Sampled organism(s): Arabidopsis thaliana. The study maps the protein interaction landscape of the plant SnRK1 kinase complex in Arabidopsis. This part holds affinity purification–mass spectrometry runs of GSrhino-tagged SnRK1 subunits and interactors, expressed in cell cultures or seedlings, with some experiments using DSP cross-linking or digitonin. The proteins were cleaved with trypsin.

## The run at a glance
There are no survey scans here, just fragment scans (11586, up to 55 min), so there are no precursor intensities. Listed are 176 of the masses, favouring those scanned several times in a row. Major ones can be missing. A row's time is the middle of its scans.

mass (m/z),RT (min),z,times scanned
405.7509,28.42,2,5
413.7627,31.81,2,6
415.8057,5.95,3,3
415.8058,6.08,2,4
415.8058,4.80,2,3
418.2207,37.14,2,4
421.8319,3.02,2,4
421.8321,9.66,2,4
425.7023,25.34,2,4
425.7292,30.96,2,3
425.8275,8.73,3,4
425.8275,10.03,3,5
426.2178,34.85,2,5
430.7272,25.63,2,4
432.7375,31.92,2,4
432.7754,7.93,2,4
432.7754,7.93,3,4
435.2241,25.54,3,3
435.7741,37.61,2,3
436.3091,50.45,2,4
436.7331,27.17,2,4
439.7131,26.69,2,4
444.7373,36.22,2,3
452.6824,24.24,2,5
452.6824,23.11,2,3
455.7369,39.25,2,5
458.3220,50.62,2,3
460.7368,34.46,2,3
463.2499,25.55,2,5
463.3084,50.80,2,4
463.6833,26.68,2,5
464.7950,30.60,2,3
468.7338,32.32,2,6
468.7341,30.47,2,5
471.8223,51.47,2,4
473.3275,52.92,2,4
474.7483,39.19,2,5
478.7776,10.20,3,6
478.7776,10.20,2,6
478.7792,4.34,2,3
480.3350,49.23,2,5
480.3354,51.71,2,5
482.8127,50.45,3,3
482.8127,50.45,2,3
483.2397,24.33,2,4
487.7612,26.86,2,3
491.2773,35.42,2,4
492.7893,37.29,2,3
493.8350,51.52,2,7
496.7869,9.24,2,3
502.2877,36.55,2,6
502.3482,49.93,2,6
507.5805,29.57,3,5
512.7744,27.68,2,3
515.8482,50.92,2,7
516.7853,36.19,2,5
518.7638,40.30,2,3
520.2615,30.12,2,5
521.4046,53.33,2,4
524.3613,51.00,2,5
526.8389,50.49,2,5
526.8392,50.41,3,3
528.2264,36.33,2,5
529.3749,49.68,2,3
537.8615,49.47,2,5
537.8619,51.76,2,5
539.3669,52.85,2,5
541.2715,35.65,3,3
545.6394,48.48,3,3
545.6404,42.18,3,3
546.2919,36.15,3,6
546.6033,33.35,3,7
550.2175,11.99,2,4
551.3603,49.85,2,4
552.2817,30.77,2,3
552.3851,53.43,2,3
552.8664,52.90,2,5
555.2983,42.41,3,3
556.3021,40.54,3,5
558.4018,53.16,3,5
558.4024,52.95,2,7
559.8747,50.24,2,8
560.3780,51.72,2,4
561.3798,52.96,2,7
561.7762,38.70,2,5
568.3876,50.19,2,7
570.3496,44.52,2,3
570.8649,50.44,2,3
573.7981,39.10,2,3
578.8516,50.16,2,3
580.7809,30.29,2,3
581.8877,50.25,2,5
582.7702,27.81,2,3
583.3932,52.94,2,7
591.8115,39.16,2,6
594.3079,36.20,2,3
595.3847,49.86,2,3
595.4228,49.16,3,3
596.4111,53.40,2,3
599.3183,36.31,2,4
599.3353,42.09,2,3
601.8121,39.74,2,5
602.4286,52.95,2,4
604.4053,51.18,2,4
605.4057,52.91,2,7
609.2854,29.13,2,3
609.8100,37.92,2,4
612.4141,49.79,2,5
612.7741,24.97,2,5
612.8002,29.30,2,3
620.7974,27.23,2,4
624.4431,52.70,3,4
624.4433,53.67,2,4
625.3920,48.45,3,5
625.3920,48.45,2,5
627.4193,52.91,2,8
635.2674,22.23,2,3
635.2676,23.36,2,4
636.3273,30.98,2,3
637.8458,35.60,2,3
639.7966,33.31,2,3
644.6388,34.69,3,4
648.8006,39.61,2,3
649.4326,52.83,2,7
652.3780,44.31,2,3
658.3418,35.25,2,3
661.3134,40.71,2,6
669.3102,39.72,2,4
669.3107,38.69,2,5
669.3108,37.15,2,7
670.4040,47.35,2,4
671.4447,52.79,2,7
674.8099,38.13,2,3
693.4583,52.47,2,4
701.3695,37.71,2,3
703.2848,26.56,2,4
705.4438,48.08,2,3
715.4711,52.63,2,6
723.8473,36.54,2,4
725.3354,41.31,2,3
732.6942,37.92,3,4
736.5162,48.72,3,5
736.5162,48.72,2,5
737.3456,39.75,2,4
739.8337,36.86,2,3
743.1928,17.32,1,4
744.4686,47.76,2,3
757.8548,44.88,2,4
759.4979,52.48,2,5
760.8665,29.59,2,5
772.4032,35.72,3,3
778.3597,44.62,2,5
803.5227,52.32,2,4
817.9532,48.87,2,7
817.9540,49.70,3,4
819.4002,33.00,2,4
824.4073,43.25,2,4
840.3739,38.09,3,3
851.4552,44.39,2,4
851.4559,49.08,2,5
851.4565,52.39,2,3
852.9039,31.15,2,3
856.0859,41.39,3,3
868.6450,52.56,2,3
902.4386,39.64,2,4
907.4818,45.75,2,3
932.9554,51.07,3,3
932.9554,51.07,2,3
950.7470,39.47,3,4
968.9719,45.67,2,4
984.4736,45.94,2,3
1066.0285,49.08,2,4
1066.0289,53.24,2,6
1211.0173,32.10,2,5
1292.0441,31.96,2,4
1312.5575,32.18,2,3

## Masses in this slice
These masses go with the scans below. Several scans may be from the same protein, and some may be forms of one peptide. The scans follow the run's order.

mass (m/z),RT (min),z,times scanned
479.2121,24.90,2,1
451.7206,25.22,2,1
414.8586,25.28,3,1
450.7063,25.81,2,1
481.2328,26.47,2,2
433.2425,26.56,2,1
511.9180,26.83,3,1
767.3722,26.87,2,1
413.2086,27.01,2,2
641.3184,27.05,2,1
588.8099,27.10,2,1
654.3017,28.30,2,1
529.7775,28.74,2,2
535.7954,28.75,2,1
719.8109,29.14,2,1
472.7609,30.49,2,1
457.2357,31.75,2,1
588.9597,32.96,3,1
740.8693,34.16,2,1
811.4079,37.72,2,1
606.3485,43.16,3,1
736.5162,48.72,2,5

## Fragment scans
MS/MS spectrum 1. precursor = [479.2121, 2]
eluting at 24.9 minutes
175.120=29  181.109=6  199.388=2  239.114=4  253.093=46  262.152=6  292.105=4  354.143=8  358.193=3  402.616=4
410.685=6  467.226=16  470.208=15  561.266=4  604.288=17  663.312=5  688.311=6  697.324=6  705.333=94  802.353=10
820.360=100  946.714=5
Candidate: HDTHYER, 99%
From: CBF1-interacting co-repressor CIR N-terminal domain-containing protein (AN1_LOCUS10939, A0A654F1U4)
Labelled peaks:
| m/z | ion |
|---|---|
| 820.36 | y6 |
| 705.33 | y5 |
| 253.09 | b2 |
| 175.12 | y1 |
| 604.29 | y4 |
| 467.23 | y3 |
| 470.21 | precursor-H2O²⁺ |
| 802.35 | y6-H2O |
| 354.14 | b3 |
| 410.69 | y6²⁺ |
| 688.31 | y5-NH3 |
| 239.11 | internal-TH |

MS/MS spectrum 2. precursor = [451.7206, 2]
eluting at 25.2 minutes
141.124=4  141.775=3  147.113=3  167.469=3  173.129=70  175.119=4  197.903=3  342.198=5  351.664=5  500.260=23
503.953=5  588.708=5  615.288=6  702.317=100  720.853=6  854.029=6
Candidate: SISDTHSR, 98%
From: Ethanolamine-phosphate cytidylyltransferase (PECT1, Q9ZVI9)
Labelled peaks:
| m/z | ion |
|---|---|
| 702.32 | y6 |
| 173.13 | a2 |
| 500.26 | y4 |
| 615.29 | y5 |
| 351.66 | y6²⁺ |
| 175.12 | y1 |

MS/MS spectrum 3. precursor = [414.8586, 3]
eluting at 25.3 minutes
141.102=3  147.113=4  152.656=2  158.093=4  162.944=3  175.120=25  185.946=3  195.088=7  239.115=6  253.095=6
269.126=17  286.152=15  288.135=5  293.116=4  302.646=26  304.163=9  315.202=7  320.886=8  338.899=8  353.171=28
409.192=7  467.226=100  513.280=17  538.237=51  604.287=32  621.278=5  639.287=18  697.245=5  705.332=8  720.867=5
Compared with scan 1, the neutral mass is about 285.14 Da heavier. Recurring here: scan 1's y1, y3, y4 and y5. Shifted by that mass: that scan's b2 to 538.24 (b4 here), b3 to 639.29 (b5 here).
Candidate: ERHDTHYER, 99%
From: CBF1-interacting co-repressor CIR N-terminal domain-containing protein (AN1_LOCUS10939, A0A654F1U4)
Labelled peaks:
| m/z | ion |
|---|---|
| 467.23 | y3 |
| 538.24 | b4 |
| 604.29 | y4 |
| 353.17 | y5²⁺ |
| 302.65 | y4²⁺ |
| 175.12 | y1 |
| 639.29 | b5 |
| 269.13 | b2-NH3 |
| 286.15 | b2 |
| 304.16 | y2 |
| 705.33 | y5 |
| 239.12 | internal-TH |
| 253.10 | internal-HD |
| 621.28 | b5-H2O |
| 293.12 | internal-YE |
| 158.09 | y1-NH3 |

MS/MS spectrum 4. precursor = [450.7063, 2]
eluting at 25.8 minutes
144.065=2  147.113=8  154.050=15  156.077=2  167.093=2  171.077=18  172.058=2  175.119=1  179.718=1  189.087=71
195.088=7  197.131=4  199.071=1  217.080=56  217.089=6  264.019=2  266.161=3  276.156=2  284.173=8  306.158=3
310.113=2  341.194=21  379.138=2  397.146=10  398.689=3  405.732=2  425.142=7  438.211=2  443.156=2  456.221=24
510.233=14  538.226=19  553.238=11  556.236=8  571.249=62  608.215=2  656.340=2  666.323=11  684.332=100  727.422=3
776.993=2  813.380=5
Candidate: SELDDGHK, 99%
From: CBF1-interacting co-repressor CIR N-terminal domain-containing protein (AN1_LOCUS10939, A0A654F1U4)
Labelled peaks:
| m/z | ion |
|---|---|
| 684.33 | y6 |
| 189.09 | a2 |
| 571.25 | y5 |
| 217.08 | b2 |
| 456.22 | y4 |
| 341.19 | y3 |
| 666.32 | y6-H2O |
| 553.24 | y5-H2O |
| 147.11 | y1 |
| 284.17 | y2 |
| 195.09 | internal-GH |
| 425.14 | internal-DDGH |
| 813.38 | y7 |
| 266.16 | y2-H2O |
| 167.09 | internal-GH-CO |
| 438.21 | y4-H2O |
| 310.11 | internal-DGH |
| 199.07 | b2-H2O |

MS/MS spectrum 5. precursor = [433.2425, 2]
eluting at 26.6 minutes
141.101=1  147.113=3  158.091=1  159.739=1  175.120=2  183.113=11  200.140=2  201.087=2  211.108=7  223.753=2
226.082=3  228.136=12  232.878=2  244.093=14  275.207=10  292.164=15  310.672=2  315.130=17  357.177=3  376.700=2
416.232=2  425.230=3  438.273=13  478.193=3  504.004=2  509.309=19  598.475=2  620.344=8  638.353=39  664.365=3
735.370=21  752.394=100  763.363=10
Candidate: INEAYKK, 99%
From: Peptidyl-prolyl cis-trans isomerase (At1g26550, A0A178WE75)
Labelled peaks:
| m/z | ion |
|---|---|
| 752.39 | y6 |
| 638.35 | y5 |
| 735.37 | y6-NH3 |
| 509.31 | y4 |
| 315.13 | internal-NEA |
| 292.16 | internal-YK |
| 244.09 | internal-NE |
| 438.27 | y3 |
| 228.14 | b2 |
| 275.21 | y2 |
| 620.34 | y5-H2O |
| 211.11 | b2-NH3 |
| 357.18 | b3 |
| 147.11 | y1 |
| 226.08 | internal-NE-H2O |
| 478.19 | internal-NEAY |
| 200.14 | a2 |
| 376.70 | y6²⁺ |
| 310.67 | y5-H2O²⁺ |
| 201.09 | internal-EA |

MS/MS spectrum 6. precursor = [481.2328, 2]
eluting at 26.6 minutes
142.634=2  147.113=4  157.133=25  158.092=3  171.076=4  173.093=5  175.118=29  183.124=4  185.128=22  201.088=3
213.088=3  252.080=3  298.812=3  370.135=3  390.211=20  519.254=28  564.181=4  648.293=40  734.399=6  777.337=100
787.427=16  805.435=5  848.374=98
Candidate: IAEEESQR, 99%
From: Proteasome subunit beta type-4 (PBG1, Q7DLR9)
Labelled peaks:
| m/z | ion |
|---|---|
| 777.34 | y6 |
| 848.37 | y7 |
| 648.29 | y5 |
| 175.12 | y1 |
| 519.25 | y4 |
| 157.13 | a2 |
| 185.13 | b2 |
| 390.21 | y3 |
| 173.09 | internal-AE-CO |
| 158.09 | y1-NH3 |
| 201.09 | internal-AE |

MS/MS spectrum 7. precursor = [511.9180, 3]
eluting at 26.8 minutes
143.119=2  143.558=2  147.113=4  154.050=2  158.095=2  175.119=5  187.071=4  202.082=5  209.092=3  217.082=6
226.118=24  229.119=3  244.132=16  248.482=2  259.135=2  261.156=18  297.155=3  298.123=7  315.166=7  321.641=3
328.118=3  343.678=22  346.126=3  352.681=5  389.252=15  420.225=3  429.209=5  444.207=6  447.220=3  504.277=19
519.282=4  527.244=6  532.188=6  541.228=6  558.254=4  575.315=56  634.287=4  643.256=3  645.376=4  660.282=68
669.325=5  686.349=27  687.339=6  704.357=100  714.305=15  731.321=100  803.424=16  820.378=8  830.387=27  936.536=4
Candidate: KADETDAVEADKNK, 99%
From: CBF1-interacting co-repressor CIR N-terminal domain-containing protein (AN1_LOCUS10939, A0A654F1U4)
Labelled peaks:
| m/z | ion |
|---|---|
| 731.32 | b7 |
| 704.36 | y6 |
| 660.28 | b6 |
| 575.32 | y5 |
| 830.39 | b8 |
| 686.35 | y6-H2O |
| 343.68 | y6-H2O²⁺ |
| 504.28 | y4 |
| 261.16 | y2 |
| 244.13 | y2-NH3 |
| 803.42 | y7 |
| 389.25 | y3 |
| 315.17 | b3 |
| 444.21 | b4 |
| 527.24 | b5-H2O |
| 217.08 | internal-TD |
| 352.68 | y6²⁺ |
| 429.21 | internal-ADKN |
| 147.11 | y1 |
| 187.07 | internal-AD |
| 229.12 | internal-VE |
| 643.26 | b6-NH3 |
| 297.16 | b3-H2O |
| 346.13 | internal-DET |
| 321.64 | b6-H2O²⁺ |

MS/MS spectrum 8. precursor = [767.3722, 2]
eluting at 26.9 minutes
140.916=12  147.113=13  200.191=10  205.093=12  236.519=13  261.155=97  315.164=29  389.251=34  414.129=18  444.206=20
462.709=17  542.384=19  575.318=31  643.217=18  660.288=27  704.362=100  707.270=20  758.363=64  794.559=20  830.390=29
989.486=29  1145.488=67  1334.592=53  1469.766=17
Same neutral mass as scan 7, in a different charge state and at about the same time. The peaks in common include scan 7's b4, b6, b8, y1, y2, y3, y5 and y6.
Candidate: KADETDAVEADKNK, 99%
From: CBF1-interacting co-repressor CIR N-terminal domain-containing protein (AN1_LOCUS10939, A0A654F1U4)
Labelled peaks:
| m/z | ion |
|---|---|
| 704.36 | y6 |
| 261.16 | y2 |
| 1145.49 | b11 |
| 758.36 | precursor-H2O²⁺ |
| 1334.59 | y12 |
| 389.25 | y3 |
| 575.32 | y5 |
| 315.16 | b3 |
| 989.49 | y9 |
| 830.39 | b8 |
| 660.29 | b6 |
| 444.21 | b4 |
| 147.11 | y1 |

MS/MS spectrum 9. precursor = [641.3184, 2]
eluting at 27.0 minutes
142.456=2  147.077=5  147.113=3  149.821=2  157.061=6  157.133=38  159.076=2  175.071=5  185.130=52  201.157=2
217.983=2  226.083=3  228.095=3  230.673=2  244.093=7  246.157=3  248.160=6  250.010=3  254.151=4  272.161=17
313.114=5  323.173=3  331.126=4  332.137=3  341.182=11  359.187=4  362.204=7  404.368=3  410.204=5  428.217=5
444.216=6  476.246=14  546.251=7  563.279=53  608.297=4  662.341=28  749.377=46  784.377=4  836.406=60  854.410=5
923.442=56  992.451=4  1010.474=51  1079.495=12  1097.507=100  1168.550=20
Candidate: LASSSSSVSNNTK, 99%
From: Nucleolar complex-associated protein 3 (NOC3, F4IDJ0)
Labelled peaks:
| m/z | ion |
|---|---|
| 1097.51 | y11 |
| 836.41 | y8 |
| 923.44 | y9 |
| 563.28 | y5 |
| 185.13 | b2 |
| 1010.47 | y10 |
| 749.38 | y7 |
| 157.13 | a2 |
| 662.34 | y6 |
| 1168.55 | y12 |
| 272.16 | b3 |
| 476.25 | y4 |
| 1079.50 | y11-H2O |
| 341.18 | b4-H2O |
| 362.20 | y3 |
| 546.25 | y5-NH3 |
| 157.06 | internal-SS-H2O |
| 248.16 | y2 |
| 175.07 | internal-SS |
| 147.08 | internal-SS-CO |
| 428.22 | b5-H2O |
| 254.15 | b3-H2O |
| 992.45 | y10-H2O |
| 359.19 | b4 |
| 147.11 | y1 |
| 159.08 | internal-AS |

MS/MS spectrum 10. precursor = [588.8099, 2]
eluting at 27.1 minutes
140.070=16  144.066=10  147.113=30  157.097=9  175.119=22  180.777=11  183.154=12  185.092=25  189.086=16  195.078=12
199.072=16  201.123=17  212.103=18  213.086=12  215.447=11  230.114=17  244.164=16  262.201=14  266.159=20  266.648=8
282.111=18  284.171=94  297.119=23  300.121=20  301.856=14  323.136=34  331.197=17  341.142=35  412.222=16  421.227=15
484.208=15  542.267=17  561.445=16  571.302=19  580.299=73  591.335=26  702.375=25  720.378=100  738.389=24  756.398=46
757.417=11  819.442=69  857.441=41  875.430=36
Candidate: QTQVEGLHHK, 99%
From: Probable WRKY transcription factor 47 (WRKY47, Q9ZSI7)
Labelled peaks:
| m/z | ion |
|---|---|
| 720.38 | y6 |
| 284.17 | y2 |
| 580.30 | precursor-NH3²⁺ |
| 819.44 | y7 |
| 756.40 | b7 |
| 875.43 | b8-H2O |
| 341.14 | b3-NH3 |
| 147.11 | y1 |
| 591.34 | y5 |
| 702.38 | y6-H2O |
| 266.16 | y2-H2O |
| 212.10 | b2-H2O |
| 230.11 | b2 |
| 421.23 | y3 |
| 213.09 | b2-NH3 |

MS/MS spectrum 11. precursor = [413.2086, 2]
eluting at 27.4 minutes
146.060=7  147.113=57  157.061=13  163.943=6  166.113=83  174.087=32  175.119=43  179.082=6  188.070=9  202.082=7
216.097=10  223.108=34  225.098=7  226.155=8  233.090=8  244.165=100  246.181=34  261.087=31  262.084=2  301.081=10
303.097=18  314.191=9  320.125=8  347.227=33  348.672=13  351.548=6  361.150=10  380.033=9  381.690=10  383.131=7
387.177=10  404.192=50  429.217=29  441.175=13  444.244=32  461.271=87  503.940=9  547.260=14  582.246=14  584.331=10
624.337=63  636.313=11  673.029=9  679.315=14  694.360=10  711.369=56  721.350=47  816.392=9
Candidate: NSYNTVK, 99%
From: S5 DRBM domain-containing protein (At1g64880, A0A178WD24)
Labelled peaks:
| m/z | ion |
|---|---|
| 461.27 | y4 |
| 624.34 | y5 |
| 147.11 | y1 |
| 711.37 | y6 |
| 246.18 | y2 |
| 347.23 | y3 |
| 174.09 | a2 |
| 444.24 | y4-NH3 |
| 202.08 | b2 |

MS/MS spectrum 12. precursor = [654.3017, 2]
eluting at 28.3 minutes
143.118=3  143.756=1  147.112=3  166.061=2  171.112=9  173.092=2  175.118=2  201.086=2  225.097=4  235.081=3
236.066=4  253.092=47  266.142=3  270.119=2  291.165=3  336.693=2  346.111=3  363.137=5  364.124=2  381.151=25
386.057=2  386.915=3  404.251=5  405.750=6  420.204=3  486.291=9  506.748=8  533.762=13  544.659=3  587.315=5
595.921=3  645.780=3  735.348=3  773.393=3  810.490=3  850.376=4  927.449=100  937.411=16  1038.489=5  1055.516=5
Candidate: DHQPNESPVER, 90%
From: Probable WRKY transcription factor 47 (WRKY47, Q9ZSI7)
Labelled peaks:
| m/z | ion |
|---|---|
| 927.45 | y8 |
| 253.09 | b2 |
| 381.15 | b3 |
| 587.32 | y5 |
| 1055.52 | y9 |
| 1038.49 | y9-NH3 |
| 363.14 | b3-H2O |
| 225.10 | a2 |
| 235.08 | b2-H2O |
| 175.12 | y1 |
| 364.12 | b3-NH3 |

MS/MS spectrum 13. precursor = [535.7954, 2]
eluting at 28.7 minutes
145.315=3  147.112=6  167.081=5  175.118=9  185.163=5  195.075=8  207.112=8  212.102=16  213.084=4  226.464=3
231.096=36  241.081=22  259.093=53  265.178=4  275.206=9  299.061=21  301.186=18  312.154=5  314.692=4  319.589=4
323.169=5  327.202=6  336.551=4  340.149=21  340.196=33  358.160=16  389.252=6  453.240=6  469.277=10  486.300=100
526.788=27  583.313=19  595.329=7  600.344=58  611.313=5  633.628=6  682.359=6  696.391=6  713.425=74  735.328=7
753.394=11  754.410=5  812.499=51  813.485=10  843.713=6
Candidate: EEVLNPNKK, 99%
From: At2g46230/T3F17.12 (At2g46230, O82346)
Labelled peaks:
| m/z | ion |
|---|---|
| 486.30 | y4 |
| 713.43 | y6 |
| 600.34 | y5 |
| 259.09 | b2 |
| 812.50 | y7 |
| 231.10 | a2 |
| 340.20 | internal-PNK |
| 526.79 | precursor-H2O²⁺ |
| 241.08 | b2-H2O |
| 340.15 | b3-H2O |
| 583.31 | y5-NH3 |
| 212.10 | internal-NP |
| 358.16 | b3 |
| 469.28 | y4-NH3 |
| 275.21 | y2 |
| 696.39 | y6-NH3 |
| 389.25 | y3 |
| 327.20 | internal-VLN |
| 147.11 | y1 |
| 453.24 | b4-H2O |

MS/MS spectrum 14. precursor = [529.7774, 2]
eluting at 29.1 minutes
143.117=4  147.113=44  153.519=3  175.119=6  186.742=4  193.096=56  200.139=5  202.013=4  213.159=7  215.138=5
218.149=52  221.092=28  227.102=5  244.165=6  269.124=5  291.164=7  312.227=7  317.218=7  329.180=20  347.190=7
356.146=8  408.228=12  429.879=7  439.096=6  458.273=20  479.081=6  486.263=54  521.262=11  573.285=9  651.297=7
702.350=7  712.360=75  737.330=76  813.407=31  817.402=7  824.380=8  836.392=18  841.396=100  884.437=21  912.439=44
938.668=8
Candidate: RESLPEEAK, 98%
From: Nucleolar complex-associated protein 3 (NOC3, F4IDJ0)
Labelled peaks:
| m/z | ion |
|---|---|
| 841.40 | b7 |
| 712.36 | b6 |
| 486.26 | b4 |
| 218.15 | y2 |
| 912.44 | b8 |
| 147.11 | y1 |
| 813.41 | a7 |
| 884.44 | y8-H2O |
| 329.18 | y3-H2O |
| 458.27 | a4 |
| 521.26 | precursor-NH3²⁺ |
| 573.29 | y5 |
| 824.38 | b7-NH3 |
| 356.15 | internal-PEE |
| 347.19 | y3 |
| 200.14 | y2-H2O |
| 269.12 | b2-NH3 |
| 227.10 | internal-PE |

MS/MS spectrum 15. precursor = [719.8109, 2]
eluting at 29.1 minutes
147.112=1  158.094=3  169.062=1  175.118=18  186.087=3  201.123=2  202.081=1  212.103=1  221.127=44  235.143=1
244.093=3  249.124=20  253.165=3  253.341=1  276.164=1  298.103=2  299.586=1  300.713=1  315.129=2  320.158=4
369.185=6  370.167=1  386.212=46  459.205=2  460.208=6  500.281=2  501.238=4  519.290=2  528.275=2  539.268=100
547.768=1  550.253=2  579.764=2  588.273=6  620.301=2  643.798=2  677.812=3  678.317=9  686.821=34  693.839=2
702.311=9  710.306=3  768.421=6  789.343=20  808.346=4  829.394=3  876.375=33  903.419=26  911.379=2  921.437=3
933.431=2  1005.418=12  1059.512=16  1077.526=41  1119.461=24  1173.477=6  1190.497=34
Candidate: TFANESSNSDPNR, 99%
From: Transcription initiation factor IIB-1 (TFIIB1, P48512)
Labelled peaks:
| m/z | ion |
|---|---|
| 386.21 | y3 |
| 221.13 | a2 |
| 1190.50 | y11 |
| 876.38 | y8 |
| 1119.46 | y10 |
| 249.12 | b2 |
| 789.34 | y7 |
| 175.12 | y1 |
| 1005.42 | y9 |
| 702.31 | y6 |
| 1173.48 | y11-NH3 |
| 588.27 | y5 |
| 369.19 | y3-NH3 |
| 501.24 | y4 |
| 320.16 | b3 |
| 186.09 | internal-AN |
| 244.09 | internal-NE |
| 158.09 | y1-NH3 |
| 315.13 | internal-ANE |
| 212.10 | internal-PN |
| 202.08 | internal-SN |

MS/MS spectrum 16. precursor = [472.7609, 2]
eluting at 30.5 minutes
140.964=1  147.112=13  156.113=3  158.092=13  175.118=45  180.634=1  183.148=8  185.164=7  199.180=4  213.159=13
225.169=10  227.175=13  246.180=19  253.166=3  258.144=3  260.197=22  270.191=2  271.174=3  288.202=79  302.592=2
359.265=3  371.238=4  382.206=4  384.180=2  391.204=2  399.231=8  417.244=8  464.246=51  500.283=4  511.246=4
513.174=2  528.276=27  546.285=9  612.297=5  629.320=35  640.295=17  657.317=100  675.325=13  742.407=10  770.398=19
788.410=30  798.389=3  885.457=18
Candidate: RLEEEIR, 99%
From: S5 DRBM domain-containing protein (At1g64880, A0A178WD24)
Labelled peaks:
| m/z | ion |
|---|---|
| 657.32 | b5 |
| 288.20 | y2 |
| 464.25 | precursor-NH3²⁺ |
| 175.12 | y1 |
| 629.32 | a5 |
| 788.41 | y6 |
| 528.28 | b4 |
| 770.40 | b6 |
| 640.30 | b5-NH3 |
| 675.33 | y5 |
| 158.09 | y1-NH3 |
| 742.41 | a6 |
| 546.29 | y4 |
| 417.24 | y3 |
| 399.23 | b3 |
| 382.21 | b3-NH3 |
| 511.25 | b4-NH3 |
| 500.28 | a4 |
| 371.24 | a3 |
| 271.17 | y2-NH3 |
| 253.17 | b2-NH3 |
| 270.19 | b2 |

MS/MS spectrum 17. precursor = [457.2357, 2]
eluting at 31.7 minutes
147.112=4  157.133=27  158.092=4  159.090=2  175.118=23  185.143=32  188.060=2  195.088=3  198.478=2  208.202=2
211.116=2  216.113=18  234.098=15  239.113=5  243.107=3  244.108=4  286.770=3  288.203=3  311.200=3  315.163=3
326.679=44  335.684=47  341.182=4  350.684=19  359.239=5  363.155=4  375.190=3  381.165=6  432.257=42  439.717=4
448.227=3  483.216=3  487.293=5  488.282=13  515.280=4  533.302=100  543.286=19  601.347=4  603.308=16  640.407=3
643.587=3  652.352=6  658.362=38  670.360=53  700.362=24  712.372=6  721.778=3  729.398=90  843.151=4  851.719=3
Candidate: GWHTGSLR, 99%
From: CBF1-interacting co-repressor CIR N-terminal domain-containing protein (AN1_LOCUS10939, A0A654F1U4)
Labelled peaks:
| m/z | ion |
|---|---|
| 533.30 | y5 |
| 670.36 | y6 |
| 335.68 | y6²⁺ |
| 326.68 | y6-H2O²⁺ |
| 432.26 | y4 |
| 175.12 | y1 |
| 216.11 | a2 |
| 652.35 | y6-H2O |
| 381.17 | b3 |
| 239.11 | internal-HT |
| 244.11 | b2 |
| 363.16 | b3-H2O |
| 158.09 | y1-NH3 |
| 288.20 | y2 |
| 448.23 | precursor-H2O²⁺ |
| 159.09 | W immonium |
| 211.12 | internal-HT-CO |

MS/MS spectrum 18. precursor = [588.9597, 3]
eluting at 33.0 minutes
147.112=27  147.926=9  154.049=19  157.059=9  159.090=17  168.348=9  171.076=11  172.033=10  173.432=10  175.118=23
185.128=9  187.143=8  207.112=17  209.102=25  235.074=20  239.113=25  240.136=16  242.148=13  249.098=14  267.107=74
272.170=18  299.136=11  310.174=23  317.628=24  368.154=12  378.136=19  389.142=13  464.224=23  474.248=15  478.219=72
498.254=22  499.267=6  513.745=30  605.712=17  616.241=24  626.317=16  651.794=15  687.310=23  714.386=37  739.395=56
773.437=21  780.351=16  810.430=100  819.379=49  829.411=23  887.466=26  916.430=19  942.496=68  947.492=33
Candidate: HEEHTIAHAIQTSYK, 99%
From: S5 DRBM domain-containing protein (At1g64880, A0A178WD24)
Labelled peaks:
| m/z | ion |
|---|---|
| 810.43 | y7 |
| 267.11 | b2 |
| 478.22 | b8²⁺ |
| 739.40 | y6 |
| 947.49 | y8 |
| 513.75 | b9²⁺ |
| 147.11 | y1 |
| 209.10 | internal-AH |
| 239.11 | a2 |
| 317.63 | b5²⁺ |
| 616.24 | b5-H2O |
| 310.17 | y2 |
| 498.25 | y4 |
| 378.14 | b3-H2O |
| 626.32 | y5 |
| 474.25 | y8²⁺ |
| 249.10 | b2-H2O |
| 242.15 | internal-IQ |
| 368.15 | a3 |
| 185.13 | internal-IA |

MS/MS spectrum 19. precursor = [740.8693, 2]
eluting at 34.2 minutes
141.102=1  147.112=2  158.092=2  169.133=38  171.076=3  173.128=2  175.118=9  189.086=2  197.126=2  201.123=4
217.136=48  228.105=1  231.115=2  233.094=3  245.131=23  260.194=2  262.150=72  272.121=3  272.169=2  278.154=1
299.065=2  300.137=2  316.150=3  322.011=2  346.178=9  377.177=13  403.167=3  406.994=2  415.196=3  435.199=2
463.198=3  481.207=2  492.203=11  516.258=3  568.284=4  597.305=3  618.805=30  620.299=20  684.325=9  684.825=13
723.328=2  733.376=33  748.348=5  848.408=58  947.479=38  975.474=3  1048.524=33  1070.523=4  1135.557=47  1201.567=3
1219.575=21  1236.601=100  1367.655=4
Candidate: IMTSTVDIKDDSR, 99%
From: Alba DNA/RNA-binding protein (IRP5, Q9LP53)
Labelled peaks:
| m/z | ion |
|---|---|
| 1236.60 | y11 |
| 262.15 | y2 |
| 848.41 | y7 |
| 217.14 | a2 |
| 1135.56 | y10 |
| 947.48 | y8 |
| 733.38 | y6 |
| 1048.52 | y9 |
| 618.81 | y11²⁺ |
| 245.13 | b2 |
| 1219.58 | b11 |
| 620.30 | y5 |
| 377.18 | y3 |
| 684.83 | y12²⁺ iso1 |
| 492.20 | y4 |
| 346.18 | b3 |
| 175.12 | y1 |
| 684.33 | y12²⁺ |
| 748.35 | b7 |
| 568.28 | y10²⁺ |
| 201.12 | internal-TV |
| 233.09 | internal-MT |
| 171.08 | internal-TS-H2O |
| 316.15 | internal-TVD |
| 1201.57 | b11-H2O |
| 415.20 | b4-H2O |
| 158.09 | y1-NH3 |
| 189.09 | internal-TS |
| 173.13 | internal-TV-CO |

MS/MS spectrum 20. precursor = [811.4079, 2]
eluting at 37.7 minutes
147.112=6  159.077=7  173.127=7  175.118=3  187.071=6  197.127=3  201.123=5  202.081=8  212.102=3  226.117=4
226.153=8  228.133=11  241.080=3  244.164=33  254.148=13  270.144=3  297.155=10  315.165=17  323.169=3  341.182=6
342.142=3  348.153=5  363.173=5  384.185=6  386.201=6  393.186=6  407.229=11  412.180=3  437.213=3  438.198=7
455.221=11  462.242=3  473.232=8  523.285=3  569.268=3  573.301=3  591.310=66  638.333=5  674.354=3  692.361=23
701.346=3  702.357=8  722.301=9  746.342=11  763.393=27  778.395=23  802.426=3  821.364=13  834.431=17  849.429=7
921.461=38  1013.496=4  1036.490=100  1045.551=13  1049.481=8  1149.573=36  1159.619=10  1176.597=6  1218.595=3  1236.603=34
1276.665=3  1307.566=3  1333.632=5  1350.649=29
Candidate: ASINSIDSAATPSYPK, 99%
From: ACT domain-containing protein ACR12 (ACR12, Q9LZ23)
Labelled peaks:
| m/z | ion |
|---|---|
| 1036.49 | y10 |
| 591.31 | y5 |
| 921.46 | y9 |
| 1149.57 | y11 |
| 1236.60 | y12 |
| 244.16 | y2 |
| 1350.65 | y13 |
| 763.39 | y7 |
| 692.36 | y6 |
| 834.43 | y8 |
| 315.17 | internal-SIN |
| 254.15 | b3-H2O |
| 228.13 | internal-IN |
| 407.23 | y3 |
| 455.22 | b5-H2O |
| 297.16 | internal-SIN-H2O |
| 226.15 | y2-H2O |
| 473.23 | b5 |
| 202.08 | internal-NS |
| 159.08 | b2 |
| 173.13 | internal-SI-CO |
| 386.20 | b4 |
| 147.11 | y1 |
| 341.18 | internal-AATP |
| 201.12 | internal-SI |
| 348.15 | internal-PSY |
| 1333.63 | y13-NH3 |
| 1013.50 | b11-H2O |
| 701.35 | b7 |
| 573.30 | y5-H2O |
| 1218.60 | y12-H2O |
| 674.35 | y6-H2O |
| 270.14 | internal-ATP |

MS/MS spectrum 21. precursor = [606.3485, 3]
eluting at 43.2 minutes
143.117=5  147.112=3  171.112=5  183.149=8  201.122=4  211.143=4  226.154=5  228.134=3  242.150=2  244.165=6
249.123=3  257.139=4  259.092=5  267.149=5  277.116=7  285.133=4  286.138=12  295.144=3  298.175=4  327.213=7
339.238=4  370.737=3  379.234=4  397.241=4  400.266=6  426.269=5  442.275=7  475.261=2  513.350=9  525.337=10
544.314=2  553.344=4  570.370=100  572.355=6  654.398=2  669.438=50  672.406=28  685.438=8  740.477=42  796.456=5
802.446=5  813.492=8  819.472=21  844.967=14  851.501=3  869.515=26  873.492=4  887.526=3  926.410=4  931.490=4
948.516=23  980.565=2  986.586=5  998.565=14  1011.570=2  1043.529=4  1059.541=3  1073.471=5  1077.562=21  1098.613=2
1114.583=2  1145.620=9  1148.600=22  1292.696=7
Candidate: KPLSVFFEEAVGLRPK, 99%
From: At1g53460/T3F20_21 (At1g53460, Q9LPG2)
Labelled peaks:
| m/z | ion |
|---|---|
| 570.37 | y5 |
| 669.44 | y6 |
| 740.48 | y7 |
| 672.41 | b6 |
| 869.52 | y8 |
| 948.52 | b8 |
| 1148.60 | b10 |
| 1077.56 | b9 |
| 819.47 | b7 |
| 844.97 | y15²⁺ |
| 998.57 | y9 |
| 525.34 | b5 |
| 513.35 | y4 |
| 1145.62 | y10 |
| 183.15 | internal-PL-CO |
| 327.21 | internal-GLR |
| 1292.70 | y11 |
| 277.12 | internal-FE |
| 400.27 | y3 |
| 244.17 | y2 |
| 171.11 | internal-AV |
| 226.15 | b2 |
| 802.45 | b7-NH3 |
| 426.27 | b4 |
| 267.15 | internal-FF-CO |
| 259.09 | internal-EE |
| 143.12 | internal-AV-CO |
| 397.24 | internal-PLSV |
| 298.18 | internal-PLS |
| 931.49 | b8-NH3 |
| 201.12 | internal-LS |
| 339.24 | b3 |
| 553.34 | y5-NH3 |
| 211.14 | internal-PL |
| 228.13 | internal-AVG |
| 147.11 | y1 |
| 249.12 | internal-FE-CO |
| 295.14 | internal-FF |
| 370.74 | y7²⁺ |
| 851.50 | y8-H2O |
| 1059.54 | b9-H2O |
| 544.31 | internal-PLSVF |
| 654.40 | b6-H2O |

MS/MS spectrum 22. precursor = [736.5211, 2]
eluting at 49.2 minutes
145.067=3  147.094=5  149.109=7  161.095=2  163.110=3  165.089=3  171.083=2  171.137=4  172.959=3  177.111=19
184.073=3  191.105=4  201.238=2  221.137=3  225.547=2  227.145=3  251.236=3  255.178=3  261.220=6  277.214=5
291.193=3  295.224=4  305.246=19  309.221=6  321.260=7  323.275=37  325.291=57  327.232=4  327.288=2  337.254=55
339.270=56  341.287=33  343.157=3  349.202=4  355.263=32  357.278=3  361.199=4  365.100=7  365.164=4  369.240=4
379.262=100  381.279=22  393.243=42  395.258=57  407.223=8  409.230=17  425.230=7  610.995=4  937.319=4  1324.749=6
Candidate: no reliable match

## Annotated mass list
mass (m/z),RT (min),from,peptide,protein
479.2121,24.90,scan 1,HDTHYER,CBF1-interacting co-repressor CIR N-terminal domain-containing protein (A0A654F1U4)
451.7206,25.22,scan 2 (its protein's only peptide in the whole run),SISDTHSR,PECT1 (rests on one peptide)
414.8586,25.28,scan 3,ERHDTHYER,CBF1-interacting co-repressor CIR N-terminal domain-containing protein (A0A654F1U4)
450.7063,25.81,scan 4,SELDDGHK,CBF1-interacting co-repressor CIR N-terminal domain-containing protein (A0A654F1U4)
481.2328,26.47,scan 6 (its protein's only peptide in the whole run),IAEEESQR,PBG1 (rests on one peptide)
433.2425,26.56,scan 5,INEAYKK,Peptidyl-prolyl cis-trans isomerase (A0A178WE75)
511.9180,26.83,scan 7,KADETDAVEADKNK,CBF1-interacting co-repressor CIR N-terminal domain-containing protein (A0A654F1U4)
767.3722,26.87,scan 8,KADETDAVEADKNK,CBF1-interacting co-repressor CIR N-terminal domain-containing protein (A0A654F1U4)
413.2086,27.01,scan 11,NSYNTVK,S5 DRBM domain-containing protein (A0A178WD24)
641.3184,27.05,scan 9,LASSSSSVSNNTK,NOC3
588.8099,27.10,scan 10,QTQVEGLHHK,WRKY47
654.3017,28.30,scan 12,DHQPNESPVER,WRKY47
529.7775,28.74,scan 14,RESLPEEAK,NOC3
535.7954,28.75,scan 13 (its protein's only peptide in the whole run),EEVLNPNKK,At2g46230/T3F17.12 (O82346) (rests on one peptide)
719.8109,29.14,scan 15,TFANESSNSDPNR,TFIIB1
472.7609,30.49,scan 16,RLEEEIR,S5 DRBM domain-containing protein (A0A178WD24)
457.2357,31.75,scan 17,GWHTGSLR,CBF1-interacting co-repressor CIR N-terminal domain-containing protein (A0A654F1U4)
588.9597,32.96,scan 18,HEEHTIAHAIQTSYK,S5 DRBM domain-containing protein (A0A178WD24)
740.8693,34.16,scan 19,IMTSTVDIKDDSR,IRP5
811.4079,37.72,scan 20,ASINSIDSAATPSYPK,ACR12
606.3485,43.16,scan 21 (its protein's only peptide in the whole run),KPLSVFFEEAVGLRPK,At1g53460/T3F20_21 (Q9LPG2) (rests on one peptide)
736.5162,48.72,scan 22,unlabelled,-

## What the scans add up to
- Scans 1, 3, 4, 7, 8 and 17: 5 peptides of CBF1-interacting co-repressor CIR N-terminal domain-containing protein (AN1_LOCUS10939, A0A654F1U4). These scans cover residues 10-17, 255-262, 265-273 and 430-443 of its 493 residues.
- Scans 9 and 14: 2 peptides of Nucleolar complex-associated protein 3 (NOC3, F4IDJ0). These scans cover residues 530-542 and 759-767 of its 830 residues.
- Scans 10 and 12: 2 peptides of Probable WRKY transcription factor 47 (WRKY47, Q9ZSI7). These scans cover residues 28-38 and 139-148 of its 489 residues.
- Scans 11, 16 and 18: 3 peptides of S5 DRBM domain-containing protein (At1g64880, A0A178WD24). These scans cover residues 330-336, 424-438 and 480-486 of its 515 residues.